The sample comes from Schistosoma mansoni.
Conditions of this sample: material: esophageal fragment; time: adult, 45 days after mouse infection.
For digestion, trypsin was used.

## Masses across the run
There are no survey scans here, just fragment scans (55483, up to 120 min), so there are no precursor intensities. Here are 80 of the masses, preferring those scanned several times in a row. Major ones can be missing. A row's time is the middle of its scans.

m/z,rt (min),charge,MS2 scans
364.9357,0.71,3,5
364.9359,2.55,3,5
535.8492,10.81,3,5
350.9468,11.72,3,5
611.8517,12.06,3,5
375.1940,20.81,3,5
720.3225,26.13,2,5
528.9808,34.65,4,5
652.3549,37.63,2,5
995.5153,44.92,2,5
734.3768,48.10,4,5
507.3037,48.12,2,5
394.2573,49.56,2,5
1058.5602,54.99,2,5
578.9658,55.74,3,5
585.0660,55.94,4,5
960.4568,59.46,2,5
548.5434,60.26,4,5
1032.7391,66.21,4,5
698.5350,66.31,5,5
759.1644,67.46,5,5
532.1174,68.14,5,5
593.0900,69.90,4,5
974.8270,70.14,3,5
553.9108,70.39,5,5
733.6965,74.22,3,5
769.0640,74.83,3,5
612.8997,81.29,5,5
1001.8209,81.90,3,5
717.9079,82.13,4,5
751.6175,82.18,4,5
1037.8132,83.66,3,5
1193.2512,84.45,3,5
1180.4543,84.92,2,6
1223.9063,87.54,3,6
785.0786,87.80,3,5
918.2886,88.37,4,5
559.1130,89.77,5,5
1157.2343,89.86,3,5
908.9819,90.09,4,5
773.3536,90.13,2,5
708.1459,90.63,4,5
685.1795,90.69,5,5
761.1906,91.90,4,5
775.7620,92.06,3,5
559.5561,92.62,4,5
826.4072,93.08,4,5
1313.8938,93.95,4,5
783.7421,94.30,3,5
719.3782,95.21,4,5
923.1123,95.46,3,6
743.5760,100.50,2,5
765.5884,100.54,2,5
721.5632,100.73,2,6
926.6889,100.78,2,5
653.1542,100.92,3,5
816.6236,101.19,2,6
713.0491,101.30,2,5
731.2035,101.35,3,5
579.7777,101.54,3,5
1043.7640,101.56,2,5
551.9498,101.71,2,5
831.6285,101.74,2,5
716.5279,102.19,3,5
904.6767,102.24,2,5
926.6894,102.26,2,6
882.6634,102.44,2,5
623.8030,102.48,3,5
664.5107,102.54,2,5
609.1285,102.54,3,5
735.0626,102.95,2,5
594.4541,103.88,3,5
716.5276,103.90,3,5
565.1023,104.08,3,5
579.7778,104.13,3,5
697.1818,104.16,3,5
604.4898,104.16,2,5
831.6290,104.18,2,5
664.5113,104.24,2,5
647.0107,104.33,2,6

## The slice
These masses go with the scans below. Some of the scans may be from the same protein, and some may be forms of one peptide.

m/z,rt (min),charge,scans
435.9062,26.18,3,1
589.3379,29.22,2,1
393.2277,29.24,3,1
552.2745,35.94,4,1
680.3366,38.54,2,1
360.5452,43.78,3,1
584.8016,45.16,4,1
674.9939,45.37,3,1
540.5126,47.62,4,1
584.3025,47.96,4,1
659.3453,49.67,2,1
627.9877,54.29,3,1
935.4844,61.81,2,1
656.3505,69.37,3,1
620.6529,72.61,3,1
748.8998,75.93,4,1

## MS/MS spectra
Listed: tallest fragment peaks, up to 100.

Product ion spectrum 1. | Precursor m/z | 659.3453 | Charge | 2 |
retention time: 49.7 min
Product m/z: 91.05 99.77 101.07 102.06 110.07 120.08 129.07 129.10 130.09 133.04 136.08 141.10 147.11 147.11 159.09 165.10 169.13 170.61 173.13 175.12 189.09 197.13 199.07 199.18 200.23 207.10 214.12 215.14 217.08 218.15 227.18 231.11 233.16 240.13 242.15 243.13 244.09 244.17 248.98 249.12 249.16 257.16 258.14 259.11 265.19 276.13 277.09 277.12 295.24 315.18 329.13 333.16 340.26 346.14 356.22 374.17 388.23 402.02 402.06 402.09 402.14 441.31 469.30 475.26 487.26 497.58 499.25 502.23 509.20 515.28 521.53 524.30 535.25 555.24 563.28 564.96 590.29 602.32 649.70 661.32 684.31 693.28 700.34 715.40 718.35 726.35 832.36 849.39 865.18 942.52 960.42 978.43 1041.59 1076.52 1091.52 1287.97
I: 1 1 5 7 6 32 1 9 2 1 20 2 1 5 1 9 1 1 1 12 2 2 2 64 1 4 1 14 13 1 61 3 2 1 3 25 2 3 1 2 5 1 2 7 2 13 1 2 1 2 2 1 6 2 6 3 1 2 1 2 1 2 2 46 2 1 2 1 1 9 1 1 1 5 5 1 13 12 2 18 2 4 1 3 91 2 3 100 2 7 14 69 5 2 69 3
Plausible peptides: {"LLLEMGADSNVR": "confident"}
Peak identities:
175.12: y1
388.23: y3
475.26: y4
590.29: y5
661.32: y6
718.35: y7
849.39: y8
978.43: y9
1091.52: y10
227.18: b2
340.26: b3
469.30: b4
257.16: y2-NH3
700.34: y7-H2O
832.36: y8-NH3
960.42: y9-H2O
199.18: a2
441.31: a4
101.07: int. GA-CO
129.07: int. GA
214.12: int. NV
215.14: int. LE-CO
243.13: int. LE
244.09: int. GAD
356.22: int. LLE
374.17: int. LEM
487.26: int. LLEM
102.06: immonium E

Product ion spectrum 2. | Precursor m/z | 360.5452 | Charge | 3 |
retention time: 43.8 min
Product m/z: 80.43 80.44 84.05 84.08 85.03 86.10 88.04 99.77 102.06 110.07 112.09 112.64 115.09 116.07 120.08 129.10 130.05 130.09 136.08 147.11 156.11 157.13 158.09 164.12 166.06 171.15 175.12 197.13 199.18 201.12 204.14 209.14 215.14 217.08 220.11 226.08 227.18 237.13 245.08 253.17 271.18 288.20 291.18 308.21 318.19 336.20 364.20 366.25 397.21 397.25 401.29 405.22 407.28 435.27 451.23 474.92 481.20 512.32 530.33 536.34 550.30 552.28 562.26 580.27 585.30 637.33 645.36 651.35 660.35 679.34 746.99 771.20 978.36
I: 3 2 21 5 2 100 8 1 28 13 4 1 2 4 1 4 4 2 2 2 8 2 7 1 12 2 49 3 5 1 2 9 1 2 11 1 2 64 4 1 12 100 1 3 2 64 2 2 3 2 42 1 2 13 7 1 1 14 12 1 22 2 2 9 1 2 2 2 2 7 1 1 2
Plausible peptides: {"VHVVDELLR": "confident"}
Peak identities:
175.12: y1
288.20: y2
401.29: y3
530.33: y4
645.36: y5
237.13: b2
336.20: b3
435.27: b4
550.30: b5
679.34: b6
158.09: y1-NH3
271.18: y2-NH3
512.32: y4-H2O
318.19: b3-H2O
209.14: a2
308.21: a3
407.28: a4
651.35: a6
199.18: int. LL-CO
217.08: int. DE-CO
227.18: int. LL
245.08: int. DE
451.23: int. HVVD
84.05: immonium E-H2O
86.10: immonium L/I
88.04: immonium D
102.06: immonium E
110.07: immonium H
112.09: immonium R-NH3

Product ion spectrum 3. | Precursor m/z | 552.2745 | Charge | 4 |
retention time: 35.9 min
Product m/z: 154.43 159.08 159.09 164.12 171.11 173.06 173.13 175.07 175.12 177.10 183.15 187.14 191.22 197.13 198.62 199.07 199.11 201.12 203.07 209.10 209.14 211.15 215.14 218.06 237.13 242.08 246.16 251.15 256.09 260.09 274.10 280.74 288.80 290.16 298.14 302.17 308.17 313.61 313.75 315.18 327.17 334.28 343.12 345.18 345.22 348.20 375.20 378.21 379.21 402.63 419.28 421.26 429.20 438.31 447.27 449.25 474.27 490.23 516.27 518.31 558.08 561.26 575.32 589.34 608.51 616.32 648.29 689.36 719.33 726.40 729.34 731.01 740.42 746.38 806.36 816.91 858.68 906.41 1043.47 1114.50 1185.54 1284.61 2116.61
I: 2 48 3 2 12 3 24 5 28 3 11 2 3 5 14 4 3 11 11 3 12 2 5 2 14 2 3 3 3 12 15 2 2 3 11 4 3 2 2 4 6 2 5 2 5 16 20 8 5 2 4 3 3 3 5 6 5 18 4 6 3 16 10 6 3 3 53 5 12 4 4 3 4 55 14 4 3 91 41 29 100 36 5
Plausible peptides: {"TGDSLTPLHVAAHC(cam)GNTEVAR": "confident"}
Peak identities:
175.12: y1
246.16: y2
345.22: y3
474.27: y4
575.32: y5
689.36: y6
746.38: y7
906.41: y8
1043.47: y9
1114.50: y10
1185.54: y11
1284.61: y12
159.08: b2
274.10: b3
256.09: b3-H2O
343.12: b4-H2O
171.11: int. VA
173.06: int. GD
173.13: int. SL-CO
175.07: int. DS-CO
183.15: int. PL-CO
187.14: int. LT-CO
197.13: int. LT-H2O
199.11: int. TP
201.12: int. SL
203.07: int. DS
209.10: int. AH
209.14: int. HV-CO
211.15: int. PL
215.14: int. LT
218.06: int. C(cam)G
237.13: int. HV
242.08: int. GDS-H2O
251.15: int. LH
260.09: int. GDS
302.17: int. SLT
308.17: int. HVA
348.20: int. PLH
379.21: int. HVAA
421.26: int. LHVA
447.27: int. PLHV
449.25: int. TPLH
518.31: int. PLHVA
Another precursor seems to contribute: HYRPTIKPTTGFSASADAER (4+, m/z 552.03): y3 375.20, y4 490.23, y5 561.26, y6 648.29, y7 719.33, y8 806.36

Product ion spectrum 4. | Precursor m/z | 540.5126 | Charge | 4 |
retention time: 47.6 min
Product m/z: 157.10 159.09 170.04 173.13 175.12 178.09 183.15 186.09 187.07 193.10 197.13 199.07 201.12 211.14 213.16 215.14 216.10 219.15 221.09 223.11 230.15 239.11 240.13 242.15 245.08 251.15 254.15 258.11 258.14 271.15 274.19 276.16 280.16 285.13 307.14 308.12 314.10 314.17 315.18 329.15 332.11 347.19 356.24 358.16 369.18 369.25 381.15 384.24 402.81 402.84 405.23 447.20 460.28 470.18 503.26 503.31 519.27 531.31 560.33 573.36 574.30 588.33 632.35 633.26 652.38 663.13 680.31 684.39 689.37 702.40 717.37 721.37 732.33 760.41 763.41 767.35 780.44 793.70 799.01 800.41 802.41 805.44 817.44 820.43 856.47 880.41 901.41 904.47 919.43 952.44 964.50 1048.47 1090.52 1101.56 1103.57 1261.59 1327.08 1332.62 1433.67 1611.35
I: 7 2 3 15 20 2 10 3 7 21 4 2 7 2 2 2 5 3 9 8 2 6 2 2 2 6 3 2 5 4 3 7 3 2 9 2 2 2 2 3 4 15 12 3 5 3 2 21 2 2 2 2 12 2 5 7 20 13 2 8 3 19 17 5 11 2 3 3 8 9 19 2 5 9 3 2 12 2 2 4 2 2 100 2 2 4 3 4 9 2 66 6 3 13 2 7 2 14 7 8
Plausible peptides: {"AGYSPLHTAC(cam)HFGQINMVR": "confident"}
Peak identities:
175.12: y1
274.19: y2
405.23: y3
519.27: y4
632.35: y5
760.41: y6
817.44: y7
964.50: y8
1101.56: y9
1261.59: y10
1332.62: y11
1433.67: y12
800.41: y7-NH3
308.12: int. GYS
470.18: int. HTAC(cam)
680.31: int. PLHTAC(cam)
Another precursor seems to contribute: RNIFGESDELIAEK (3+, m/z 540.95): b2 271.15, y2 276.16, y3 347.19, b3 384.24, y4 460.28, b4 531.31, y5 573.36, b5 588.33, y6 702.40, b6 717.37, b8 919.43, b9 1048.47

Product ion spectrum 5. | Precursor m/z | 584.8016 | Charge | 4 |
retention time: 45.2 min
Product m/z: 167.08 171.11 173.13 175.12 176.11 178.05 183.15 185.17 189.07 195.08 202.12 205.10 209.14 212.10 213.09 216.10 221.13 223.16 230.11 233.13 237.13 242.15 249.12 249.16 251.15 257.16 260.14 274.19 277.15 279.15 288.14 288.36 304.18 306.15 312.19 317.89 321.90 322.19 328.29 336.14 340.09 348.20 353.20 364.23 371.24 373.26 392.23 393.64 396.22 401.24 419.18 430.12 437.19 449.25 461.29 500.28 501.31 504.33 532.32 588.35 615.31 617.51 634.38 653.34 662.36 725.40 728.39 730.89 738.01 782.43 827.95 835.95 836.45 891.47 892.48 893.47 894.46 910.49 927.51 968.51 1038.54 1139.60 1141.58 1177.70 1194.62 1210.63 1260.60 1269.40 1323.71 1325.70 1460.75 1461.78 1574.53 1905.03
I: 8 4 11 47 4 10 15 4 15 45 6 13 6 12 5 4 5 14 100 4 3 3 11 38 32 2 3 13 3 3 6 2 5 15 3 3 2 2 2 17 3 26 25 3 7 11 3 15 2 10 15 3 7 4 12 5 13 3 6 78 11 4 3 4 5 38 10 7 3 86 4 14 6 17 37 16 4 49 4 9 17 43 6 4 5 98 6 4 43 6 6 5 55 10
Plausible peptides: {"TQMGFTPLHLATQQGHSQVVR": "confident"}
Peak identities:
175.12: y1
274.19: y2
373.26: y3
501.31: y4
588.35: y5
725.40: y6
782.43: y7
910.49: y8
1038.54: y9
1139.60: y10
1210.63: y11
1323.71: y12
662.36: y12^2+
730.89: y13^2+
835.95: y15^2+
230.11: b2
257.16: y2-NH3
892.48: y8-H2O
212.10: b2-H2O
213.09: b2-NH3
202.12: a2
189.07: int. MG
205.10: int. GF
216.10: int. SQ
221.13: int. FT-CO
223.16: int. LH-CO
249.12: int. FT
251.15: int. LH
288.14: int. GFT-H2O
306.15: int. GFT
312.19: int. TPL
322.19: int. HLA
336.14: int. MGF
348.20: int. PLH
364.23: int. LHL
437.19: int. MGFT
449.25: int. TPLH
461.29: int. PLHL
532.32: int. PLHLA

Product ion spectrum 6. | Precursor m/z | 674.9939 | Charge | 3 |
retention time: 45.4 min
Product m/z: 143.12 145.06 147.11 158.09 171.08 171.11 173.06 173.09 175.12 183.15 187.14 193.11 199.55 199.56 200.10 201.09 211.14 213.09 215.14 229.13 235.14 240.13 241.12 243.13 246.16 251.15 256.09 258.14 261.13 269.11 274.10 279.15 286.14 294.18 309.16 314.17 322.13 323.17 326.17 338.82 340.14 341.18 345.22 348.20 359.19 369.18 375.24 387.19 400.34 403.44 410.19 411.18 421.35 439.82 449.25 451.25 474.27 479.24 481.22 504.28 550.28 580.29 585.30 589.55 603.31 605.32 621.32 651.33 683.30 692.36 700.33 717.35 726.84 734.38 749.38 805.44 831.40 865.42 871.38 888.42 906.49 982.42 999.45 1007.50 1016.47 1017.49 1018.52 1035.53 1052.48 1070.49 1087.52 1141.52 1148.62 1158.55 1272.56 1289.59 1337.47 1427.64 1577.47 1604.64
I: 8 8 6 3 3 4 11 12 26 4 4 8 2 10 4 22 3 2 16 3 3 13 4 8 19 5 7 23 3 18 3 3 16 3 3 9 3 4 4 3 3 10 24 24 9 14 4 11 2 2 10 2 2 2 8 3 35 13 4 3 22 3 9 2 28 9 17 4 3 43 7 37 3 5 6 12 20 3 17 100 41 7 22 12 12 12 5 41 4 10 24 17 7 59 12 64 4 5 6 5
Plausible peptides: {"N(deam)GLTPLHMAAQGNNEEVAR": "probable"}
Peak identities:
175.12: y1
246.16: y2
345.22: y3
474.27: y4
603.31: y5
717.35: y6
831.40: y7
888.42: y8
1016.47: y9
1087.52: y10
1158.55: y11
1289.59: y12
173.06: b2
286.14: b3
387.19: b4
734.38: b7
865.42: b8
1007.50: b10
158.09: y1-NH3
229.13: y2-NH3
585.30: y5-H2O
700.33: y6-NH3
871.38: y8-NH3
999.45: y9-NH3
1070.49: y10-NH3
1141.52: y11-NH3
1272.56: y12-NH3
369.18: b4-H2O
580.29: b6-NH3
145.06: a2
258.14: a3
359.19: a4
143.12: int. GL-CO
171.11: int. GL
183.15: int. PL-CO
187.14: int. LT-CO
200.10: int. AQ
211.14: int. PL
215.14: int. LT
251.15: int. LH
269.11: int. HM
340.14: int. HMA
348.20: int. PLH
411.18: int. HMAA
449.25: int. TPLH
479.24: int. PLHM
550.28: int. PLHMA
621.32: int. PLHMAA

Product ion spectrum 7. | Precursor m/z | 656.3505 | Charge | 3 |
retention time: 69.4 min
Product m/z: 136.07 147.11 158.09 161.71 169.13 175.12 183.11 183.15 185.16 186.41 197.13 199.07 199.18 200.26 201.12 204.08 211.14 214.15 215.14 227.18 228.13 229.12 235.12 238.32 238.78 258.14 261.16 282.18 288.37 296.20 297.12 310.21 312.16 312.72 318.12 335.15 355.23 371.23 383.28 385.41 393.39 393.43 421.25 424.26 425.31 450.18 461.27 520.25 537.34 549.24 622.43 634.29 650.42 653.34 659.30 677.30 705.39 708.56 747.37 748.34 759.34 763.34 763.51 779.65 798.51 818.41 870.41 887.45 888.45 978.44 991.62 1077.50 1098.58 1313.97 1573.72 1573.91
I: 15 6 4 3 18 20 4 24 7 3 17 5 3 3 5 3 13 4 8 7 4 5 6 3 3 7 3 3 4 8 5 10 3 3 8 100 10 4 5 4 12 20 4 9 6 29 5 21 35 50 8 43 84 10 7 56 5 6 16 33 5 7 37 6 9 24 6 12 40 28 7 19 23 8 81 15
Plausible peptides: {"LPVVQLLLDNNAQVDC(cam)R": "confident"}
Peak identities:
175.12: y1
335.15: y2
450.18: y3
549.24: y4
677.30: y5
748.34: y6
211.14: b2
310.21: b3
537.34: b5
650.42: b6
763.51: b7
991.62: b9
158.09: y1-NH3
318.12: y2-NH3
659.30: y5-H2O
183.15: a2
622.43: a6
169.13: int. PV-CO
197.13: int. PV
199.18: int. LL-CO
201.12: int. LD-CO
227.18: int. LL
228.13: int. VQ
229.12: int. LD
296.20: int. PVV
355.23: int. QLL
424.26: int. PVVQ
Another precursor seems to contribute: GSC(cam)TISGLIVC(cam)ALNGSSNR (3+, m/z 655.99): y5 520.25, y6 634.29, y7 747.37, y8 818.41, y9 978.44, y10 1077.50

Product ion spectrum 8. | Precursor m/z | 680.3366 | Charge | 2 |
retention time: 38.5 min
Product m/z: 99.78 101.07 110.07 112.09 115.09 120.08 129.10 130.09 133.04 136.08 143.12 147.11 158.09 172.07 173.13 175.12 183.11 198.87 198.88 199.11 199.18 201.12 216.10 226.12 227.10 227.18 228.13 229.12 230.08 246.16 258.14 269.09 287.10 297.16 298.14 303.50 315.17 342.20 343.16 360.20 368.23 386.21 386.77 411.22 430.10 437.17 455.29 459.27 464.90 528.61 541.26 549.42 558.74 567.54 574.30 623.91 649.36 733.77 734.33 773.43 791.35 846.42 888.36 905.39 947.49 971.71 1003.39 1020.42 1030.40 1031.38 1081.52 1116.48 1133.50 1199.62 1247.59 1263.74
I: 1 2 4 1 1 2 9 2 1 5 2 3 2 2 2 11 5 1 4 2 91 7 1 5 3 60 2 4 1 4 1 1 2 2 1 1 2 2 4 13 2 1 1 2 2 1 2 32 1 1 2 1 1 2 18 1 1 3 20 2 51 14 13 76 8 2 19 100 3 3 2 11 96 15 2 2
Plausible peptides: {"ILLDNGC(cam)DVNAR": "confident"}
Peak identities:
175.12: y1
246.16: y2
360.20: y3
459.27: y4
574.30: y5
734.33: y6
791.35: y7
905.39: y8
1020.42: y9
1133.50: y10
227.18: b2
455.29: b4
158.09: y1-NH3
888.36: y8-NH3
1003.39: y9-NH3
1116.48: y10-NH3
558.74: y10-NH3^2+
199.18: a2
172.07: int. NG
201.12: int. LD-CO
229.12: int. LD
230.08: int. DN
287.10: int. DNG
342.20: int. LLD
343.16: int. LDN
112.09: immonium R-NH3
133.04: immonium C(cam)

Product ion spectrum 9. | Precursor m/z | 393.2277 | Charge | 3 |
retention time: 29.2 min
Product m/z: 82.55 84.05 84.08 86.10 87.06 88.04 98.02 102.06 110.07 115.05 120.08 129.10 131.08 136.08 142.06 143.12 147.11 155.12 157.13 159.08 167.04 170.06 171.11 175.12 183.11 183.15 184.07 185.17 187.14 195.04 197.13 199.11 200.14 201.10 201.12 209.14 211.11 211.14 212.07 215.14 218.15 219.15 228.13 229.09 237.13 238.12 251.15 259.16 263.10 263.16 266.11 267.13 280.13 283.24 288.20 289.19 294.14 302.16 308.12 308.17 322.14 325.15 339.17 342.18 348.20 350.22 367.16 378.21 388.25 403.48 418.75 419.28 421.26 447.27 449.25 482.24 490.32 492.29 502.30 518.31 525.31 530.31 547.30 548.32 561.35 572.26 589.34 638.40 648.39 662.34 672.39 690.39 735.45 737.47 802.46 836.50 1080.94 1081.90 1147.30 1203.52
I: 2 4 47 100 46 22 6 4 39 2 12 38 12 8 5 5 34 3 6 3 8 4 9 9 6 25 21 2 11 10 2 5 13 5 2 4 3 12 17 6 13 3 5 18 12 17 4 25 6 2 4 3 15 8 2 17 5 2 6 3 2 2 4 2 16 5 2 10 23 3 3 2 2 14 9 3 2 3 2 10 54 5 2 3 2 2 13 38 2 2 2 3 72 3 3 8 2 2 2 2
Plausible peptides: {"NNITPLHVAAK": "confident"}
Peak identities:
147.11: y1
218.15: y2
289.19: y3
388.25: y4
525.31: y5
263.16: y5^2+
638.40: y6
735.45: y7
836.50: y8
418.75: y8^2+
229.09: b2
342.18: b3
129.10: y1-H2O
200.14: y2-H2O
201.12: y2-NH3
212.07: b2-NH3
325.15: b3-NH3
87.06: a1
201.10: a2
143.12: int. VA-CO
171.11: int. VA
183.15: int. PL-CO
187.14: int. IT-CO
197.13: int. IT-H2O
199.11: int. TP
209.14: int. HV-CO
211.14: int. PL
215.14: int. IT
228.13: int. NI
237.13: int. HV
251.15: int. LH
308.17: int. HVA
348.20: int. PLH
350.22: int. LHV
421.26: int. LHVA
447.27: int. PLHV
449.25: int. TPLH
518.31: int. PLHVA
589.34: int. PLHVAA
84.08: immonium K-NH3
86.10: immonium L/I
110.07: immonium H

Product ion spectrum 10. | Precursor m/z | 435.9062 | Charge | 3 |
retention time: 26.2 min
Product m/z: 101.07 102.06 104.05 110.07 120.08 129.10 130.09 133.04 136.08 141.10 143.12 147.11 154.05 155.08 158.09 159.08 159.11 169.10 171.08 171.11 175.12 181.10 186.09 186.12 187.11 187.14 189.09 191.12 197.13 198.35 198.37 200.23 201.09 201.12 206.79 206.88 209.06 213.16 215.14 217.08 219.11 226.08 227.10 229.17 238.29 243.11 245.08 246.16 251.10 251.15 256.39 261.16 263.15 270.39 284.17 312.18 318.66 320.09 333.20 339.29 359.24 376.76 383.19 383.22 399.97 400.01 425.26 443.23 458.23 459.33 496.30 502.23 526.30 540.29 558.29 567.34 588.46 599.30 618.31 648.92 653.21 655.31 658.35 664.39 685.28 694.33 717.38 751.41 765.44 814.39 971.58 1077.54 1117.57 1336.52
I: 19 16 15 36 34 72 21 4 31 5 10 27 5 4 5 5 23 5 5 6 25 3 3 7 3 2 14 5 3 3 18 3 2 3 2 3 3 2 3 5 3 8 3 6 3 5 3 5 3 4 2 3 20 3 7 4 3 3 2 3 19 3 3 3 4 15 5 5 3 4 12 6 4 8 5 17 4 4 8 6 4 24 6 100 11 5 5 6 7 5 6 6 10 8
Plausible peptides: {"NQQGLTPAHIAR": "confident"}
Peak identities:
175.12: y1
246.16: y2
359.24: y3
496.30: y4
567.34: y5
284.17: y5^2+
664.39: y6
765.44: y7
383.22: y7^2+
243.11: b2
158.09: y1-NH3
226.08: b2-NH3
101.07: immonium Q
110.07: immonium H

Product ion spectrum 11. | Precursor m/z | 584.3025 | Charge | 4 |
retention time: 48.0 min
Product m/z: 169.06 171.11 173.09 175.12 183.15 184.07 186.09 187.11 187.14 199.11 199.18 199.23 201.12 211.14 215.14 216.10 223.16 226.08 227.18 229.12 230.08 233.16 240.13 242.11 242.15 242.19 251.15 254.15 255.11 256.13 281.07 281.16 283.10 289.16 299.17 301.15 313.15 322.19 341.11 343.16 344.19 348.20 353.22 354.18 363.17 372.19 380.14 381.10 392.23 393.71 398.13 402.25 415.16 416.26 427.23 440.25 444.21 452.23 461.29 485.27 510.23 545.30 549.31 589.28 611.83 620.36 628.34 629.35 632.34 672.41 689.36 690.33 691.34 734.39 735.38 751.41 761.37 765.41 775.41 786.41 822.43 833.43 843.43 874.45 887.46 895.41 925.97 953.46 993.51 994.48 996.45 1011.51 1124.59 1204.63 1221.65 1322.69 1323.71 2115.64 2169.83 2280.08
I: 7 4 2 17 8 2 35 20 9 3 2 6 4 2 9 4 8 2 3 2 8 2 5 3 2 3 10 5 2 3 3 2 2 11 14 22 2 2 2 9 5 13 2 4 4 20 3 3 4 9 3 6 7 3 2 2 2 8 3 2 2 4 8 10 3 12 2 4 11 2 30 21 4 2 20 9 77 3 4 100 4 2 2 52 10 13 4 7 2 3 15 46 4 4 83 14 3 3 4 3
Plausible peptides: {"SVNAIGQNDLTPLHIATHYNR": "confident"}
Peak identities:
175.12: y1
289.16: y2
452.23: y3
589.28: y4
690.33: y5
761.37: y6
874.45: y7
1011.51: y8
1124.59: y9
1221.65: y10
1322.69: y11
187.11: b2
301.15: b3
372.19: b4
485.27: b5
993.51: y8-H2O
1204.63: y10-NH3
354.18: b4-H2O
344.19: a4
171.11: int. IG
173.09: int. AT
183.15: int. PL-CO
186.09: int. NA
187.14: int. LT-CO
199.11: int. TP
201.12: int. DL-CO
211.14: int. PL
215.14: int. LT
223.16: int. LH-CO
229.12: int. DL
230.08: int. ND
242.15: int. AIG
251.15: int. LH
299.17: int. NAI
322.19: int. HIA
343.16: int. NDL
348.20: int. PLH
415.16: int. GQND
444.21: int. NDLT
461.29: int. PLHI

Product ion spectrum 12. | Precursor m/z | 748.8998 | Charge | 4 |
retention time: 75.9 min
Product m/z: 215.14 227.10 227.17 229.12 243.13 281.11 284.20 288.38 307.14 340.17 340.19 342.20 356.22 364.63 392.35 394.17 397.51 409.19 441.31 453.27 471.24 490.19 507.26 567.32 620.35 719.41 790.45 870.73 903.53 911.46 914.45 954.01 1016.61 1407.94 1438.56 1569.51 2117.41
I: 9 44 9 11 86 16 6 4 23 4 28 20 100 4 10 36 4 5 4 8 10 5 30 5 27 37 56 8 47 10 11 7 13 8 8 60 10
Plausible peptides: {"ARDEQTPLHVAC(cam)LTGTPELIAVLLSC(cam)K": "probable"}
Peak identities:
307.14: y2
394.17: y3
507.26: y4
620.35: y5
719.41: y6
790.45: y7
903.53: y8
1016.61: y9
911.46: b8
284.20: int. IAV
340.19: int. PEL
356.22: int. ELI
453.27: int. PELI

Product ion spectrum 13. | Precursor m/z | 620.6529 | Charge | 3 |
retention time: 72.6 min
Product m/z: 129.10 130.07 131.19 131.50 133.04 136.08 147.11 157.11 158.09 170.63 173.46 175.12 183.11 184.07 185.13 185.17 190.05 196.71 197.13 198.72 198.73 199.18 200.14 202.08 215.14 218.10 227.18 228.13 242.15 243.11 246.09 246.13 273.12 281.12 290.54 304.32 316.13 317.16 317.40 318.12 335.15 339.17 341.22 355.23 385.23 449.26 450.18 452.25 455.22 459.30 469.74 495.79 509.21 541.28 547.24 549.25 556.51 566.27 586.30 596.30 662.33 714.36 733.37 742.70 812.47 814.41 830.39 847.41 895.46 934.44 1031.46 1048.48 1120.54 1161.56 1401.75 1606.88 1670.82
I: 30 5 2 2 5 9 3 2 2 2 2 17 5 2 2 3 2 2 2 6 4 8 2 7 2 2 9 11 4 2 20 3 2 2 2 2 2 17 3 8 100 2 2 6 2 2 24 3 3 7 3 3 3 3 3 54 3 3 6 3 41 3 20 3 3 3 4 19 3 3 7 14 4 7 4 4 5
Plausible peptides: {"GGMVQLLLNSNALVDC(cam)R": "confident"}
Peak identities:
175.12: y1
335.15: y2
450.18: y3
549.25: y4
662.33: y5
733.37: y6
847.41: y7
934.44: y8
1048.48: y9
1161.56: y10
246.09: b3
586.30: b6
812.47: b8
157.11: y1-H2O
158.09: y1-NH3
318.12: y2-NH3
830.39: y7-NH3
1031.46: y9-NH3
218.10: a3
184.07: int. NS-H2O
185.13: int. AL
199.18: int. LL-CO
200.14: int. VQ-CO
202.08: int. NS
227.18: int. LL
228.13: int. VQ
242.15: int. QL
273.12: int. SNA
316.13: int. NSN
341.22: int. VQL
355.23: int. QLL
133.04: immonium C(cam)

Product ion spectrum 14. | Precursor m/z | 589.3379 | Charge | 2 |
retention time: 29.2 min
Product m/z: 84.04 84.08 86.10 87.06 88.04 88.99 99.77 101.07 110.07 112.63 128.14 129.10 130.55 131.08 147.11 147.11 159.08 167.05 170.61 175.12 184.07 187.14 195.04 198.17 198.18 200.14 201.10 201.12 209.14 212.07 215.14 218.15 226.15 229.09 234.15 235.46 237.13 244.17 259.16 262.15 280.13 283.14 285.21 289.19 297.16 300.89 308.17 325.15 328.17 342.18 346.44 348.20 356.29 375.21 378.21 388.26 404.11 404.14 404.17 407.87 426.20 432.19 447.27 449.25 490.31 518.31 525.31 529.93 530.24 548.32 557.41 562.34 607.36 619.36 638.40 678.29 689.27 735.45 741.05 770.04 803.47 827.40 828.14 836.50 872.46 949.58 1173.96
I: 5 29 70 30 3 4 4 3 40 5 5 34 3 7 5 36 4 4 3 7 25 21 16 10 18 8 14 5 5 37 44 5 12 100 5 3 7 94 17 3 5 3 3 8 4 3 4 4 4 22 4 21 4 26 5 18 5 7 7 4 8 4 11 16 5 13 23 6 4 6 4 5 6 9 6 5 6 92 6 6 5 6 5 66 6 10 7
Same neutral mass as scan 9, at another charge and at about the same time. Recurring here: scan 9's y1, y2, y3, y4, y5, y6, y7 and y8.
Plausible peptides: {"NNITPLHVAAK": "confident"}
Peak identities:
147.11: y1
218.15: y2
289.19: y3
388.26: y4
525.31: y5
638.40: y6
735.45: y7
836.50: y8
949.58: y9
229.09: b2
342.18: b3
129.10: y1-H2O
200.14: y2-H2O
201.12: y2-NH3
212.07: b2-NH3
325.15: b3-NH3
426.20: b4-NH3
872.46: b8-NH3
87.06: a1
201.10: a2
187.14: int. IT-CO
209.14: int. HV-CO
215.14: int. IT
237.13: int. HV
308.17: int. HVA
348.20: int. PLH
447.27: int. PLHV
449.25: int. TPLH
518.31: int. PLHVA
84.08: immonium K-NH3
86.10: immonium L/I
110.07: immonium H

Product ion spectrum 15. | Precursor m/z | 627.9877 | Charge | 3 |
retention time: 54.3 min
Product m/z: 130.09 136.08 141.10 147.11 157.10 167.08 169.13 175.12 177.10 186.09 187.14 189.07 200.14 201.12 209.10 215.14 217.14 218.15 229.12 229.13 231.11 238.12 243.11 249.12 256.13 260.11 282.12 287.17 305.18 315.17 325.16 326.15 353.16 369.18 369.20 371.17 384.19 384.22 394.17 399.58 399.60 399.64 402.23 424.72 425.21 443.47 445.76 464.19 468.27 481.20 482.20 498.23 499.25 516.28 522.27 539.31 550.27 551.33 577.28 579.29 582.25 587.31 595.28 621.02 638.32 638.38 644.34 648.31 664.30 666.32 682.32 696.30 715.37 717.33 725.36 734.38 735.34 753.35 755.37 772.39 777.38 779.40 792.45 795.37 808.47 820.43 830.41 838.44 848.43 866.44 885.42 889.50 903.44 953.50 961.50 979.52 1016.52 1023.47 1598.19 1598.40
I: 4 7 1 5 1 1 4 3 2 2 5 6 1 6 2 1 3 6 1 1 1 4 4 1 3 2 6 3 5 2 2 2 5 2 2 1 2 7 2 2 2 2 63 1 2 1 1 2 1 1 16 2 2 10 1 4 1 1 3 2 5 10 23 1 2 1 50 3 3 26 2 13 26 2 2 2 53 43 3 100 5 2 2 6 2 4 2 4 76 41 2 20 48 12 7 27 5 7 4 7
Plausible peptides: {"SGHAELASLLMGAGANPSAK": "confident"}
Peak identities:
147.11: y1
218.15: y2
305.18: y3
402.23: y4
516.28: y5
587.31: y6
644.34: y7
715.37: y8
772.39: y9
903.44: y10
1016.52: y11
282.12: b3
353.16: b4
482.20: b5
595.28: b6
666.32: b7
753.35: b8
866.44: b9
979.52: b10
130.09: y1-NH3
200.14: y2-H2O
201.12: y2-NH3
287.17: y3-H2O
384.22: y4-H2O
499.25: y5-NH3
755.37: y9-NH3
885.42: y10-H2O
464.19: b5-H2O
577.28: b6-H2O
648.31: b7-H2O
735.34: b8-H2O
848.43: b9-H2O
424.72: b9-H2O^2+
961.50: b10-H2O
325.16: a4
638.32: a7
725.36: a8
838.44: a9
186.09: int. AN
189.07: int. MG
209.10: int. HA
238.12: int. PSA-H2O
243.11: int. GAN
256.13: int. PSA
260.11: int. MGA

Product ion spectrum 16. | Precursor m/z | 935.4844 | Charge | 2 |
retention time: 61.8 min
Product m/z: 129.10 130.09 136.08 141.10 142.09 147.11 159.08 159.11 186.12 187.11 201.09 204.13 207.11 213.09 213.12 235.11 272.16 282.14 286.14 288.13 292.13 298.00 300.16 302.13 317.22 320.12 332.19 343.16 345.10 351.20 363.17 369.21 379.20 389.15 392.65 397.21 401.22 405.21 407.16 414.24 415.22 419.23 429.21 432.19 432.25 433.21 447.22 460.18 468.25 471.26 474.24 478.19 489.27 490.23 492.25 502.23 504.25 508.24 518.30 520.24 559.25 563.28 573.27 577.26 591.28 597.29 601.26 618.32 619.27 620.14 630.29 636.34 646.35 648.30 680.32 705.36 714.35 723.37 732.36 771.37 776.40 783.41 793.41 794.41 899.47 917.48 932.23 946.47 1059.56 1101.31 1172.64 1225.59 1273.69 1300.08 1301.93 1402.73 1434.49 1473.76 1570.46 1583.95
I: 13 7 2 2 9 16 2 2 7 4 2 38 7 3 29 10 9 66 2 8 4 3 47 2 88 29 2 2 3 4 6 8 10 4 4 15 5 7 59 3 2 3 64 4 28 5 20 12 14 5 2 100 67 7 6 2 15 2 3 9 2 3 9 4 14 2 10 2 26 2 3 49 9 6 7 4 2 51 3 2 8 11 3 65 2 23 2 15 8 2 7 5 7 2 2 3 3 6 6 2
Plausible peptides: {"(pyro)-QVSVAETLIYHGASVNAK": "probable"}
Peak identities:
147.11: y1
332.19: y3
518.30: y5
646.35: y7
783.41: y8
946.47: y9
1059.56: y10
1172.64: y11
1273.69: y12
1402.73: y13
1473.76: y14
397.21: b4
468.25: b5
597.29: b6
129.10: y1-H2O
130.09: y1-NH3
414.24: y4-NH3
379.20: b4-H2O
680.32: b7-H2O
793.41: b8-H2O
794.41: b8-NH3
369.21: a4
136.08: immonium Y

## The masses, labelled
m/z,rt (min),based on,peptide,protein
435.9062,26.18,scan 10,NQQGLTPAHIAR,ANK_REP_REGION domain-containing protein (A0A5K4F8D2)
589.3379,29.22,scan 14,NNITPLHVAAK,ANK_REP_REGION domain-containing protein (A0A5K4F8D2)
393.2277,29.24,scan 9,NNITPLHVAAK,ANK_REP_REGION domain-containing protein (A0A5K4F8D2)
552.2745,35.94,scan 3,TGDSLTPLHVAAHC(cam)GNTEVAR,ANK_REP_REGION domain-containing protein (A0A5K4F8D2)
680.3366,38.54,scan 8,ILLDNGC(cam)DVNAR,ANK_REP_REGION domain-containing protein (A0A5K4F8D2)
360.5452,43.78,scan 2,VHVVDELLR,ANK_REP_REGION domain-containing protein (A0A5K4F8D2)
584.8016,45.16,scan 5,TQMGFTPLHLATQQGHSQVVR,ANK_REP_REGION domain-containing protein (A0A5K4F8D2)
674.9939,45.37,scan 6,N(deam)GLTPLHMAAQGNNEEVAR,ANK_REP_REGION domain-containing protein (A0A5K4F8D2)
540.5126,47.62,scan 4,AGYSPLHTAC(cam)HFGQINMVR,ANK_REP_REGION domain-containing protein (A0A5K4F8D2)
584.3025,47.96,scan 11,SVNAIGQNDLTPLHIATHYNR,ANK_REP_REGION domain-containing protein (A0A5K4F8D2)
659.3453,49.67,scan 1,LLLEMGADSNVR,ANK_REP_REGION domain-containing protein (A0A5K4F8D2)
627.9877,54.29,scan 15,SGHAELASLLMGAGANPSAK,ANK_REP_REGION domain-containing protein (A0A5K4F8D2)
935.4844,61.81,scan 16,(pyro)-QVSVAETLIYHGASVNAK,ANK_REP_REGION domain-containing protein (A0A5K4F8D2)
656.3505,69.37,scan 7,LPVVQLLLDNNAQVDC(cam)R,ANK_REP_REGION domain-containing protein (A0A5K4F8D2)
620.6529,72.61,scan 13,GGMVQLLLNSNALVDC(cam)R,ANK_REP_REGION domain-containing protein (A0A5K4F8D2)
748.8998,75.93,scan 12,ARDEQTPLHVAC(cam)LTGTPELIAVLLSC(cam)K,ANK_REP_REGION domain-containing protein (A0A5K4F8D2)

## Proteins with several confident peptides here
- Scans 1, 2, 3, 4, 5, 6, 7, 8, 9, 10, 11, 12, 13, 14, 15 and 16: 15 peptides of ANK_REP_REGION domain-containing protein (A0A5K4F8D2). These scans cover residues 63-71, 244-254, 258-274, 288-307, 310-328, 341-373, 455-499, 568-605, 711-729 and 744-788 of its 2032 residues.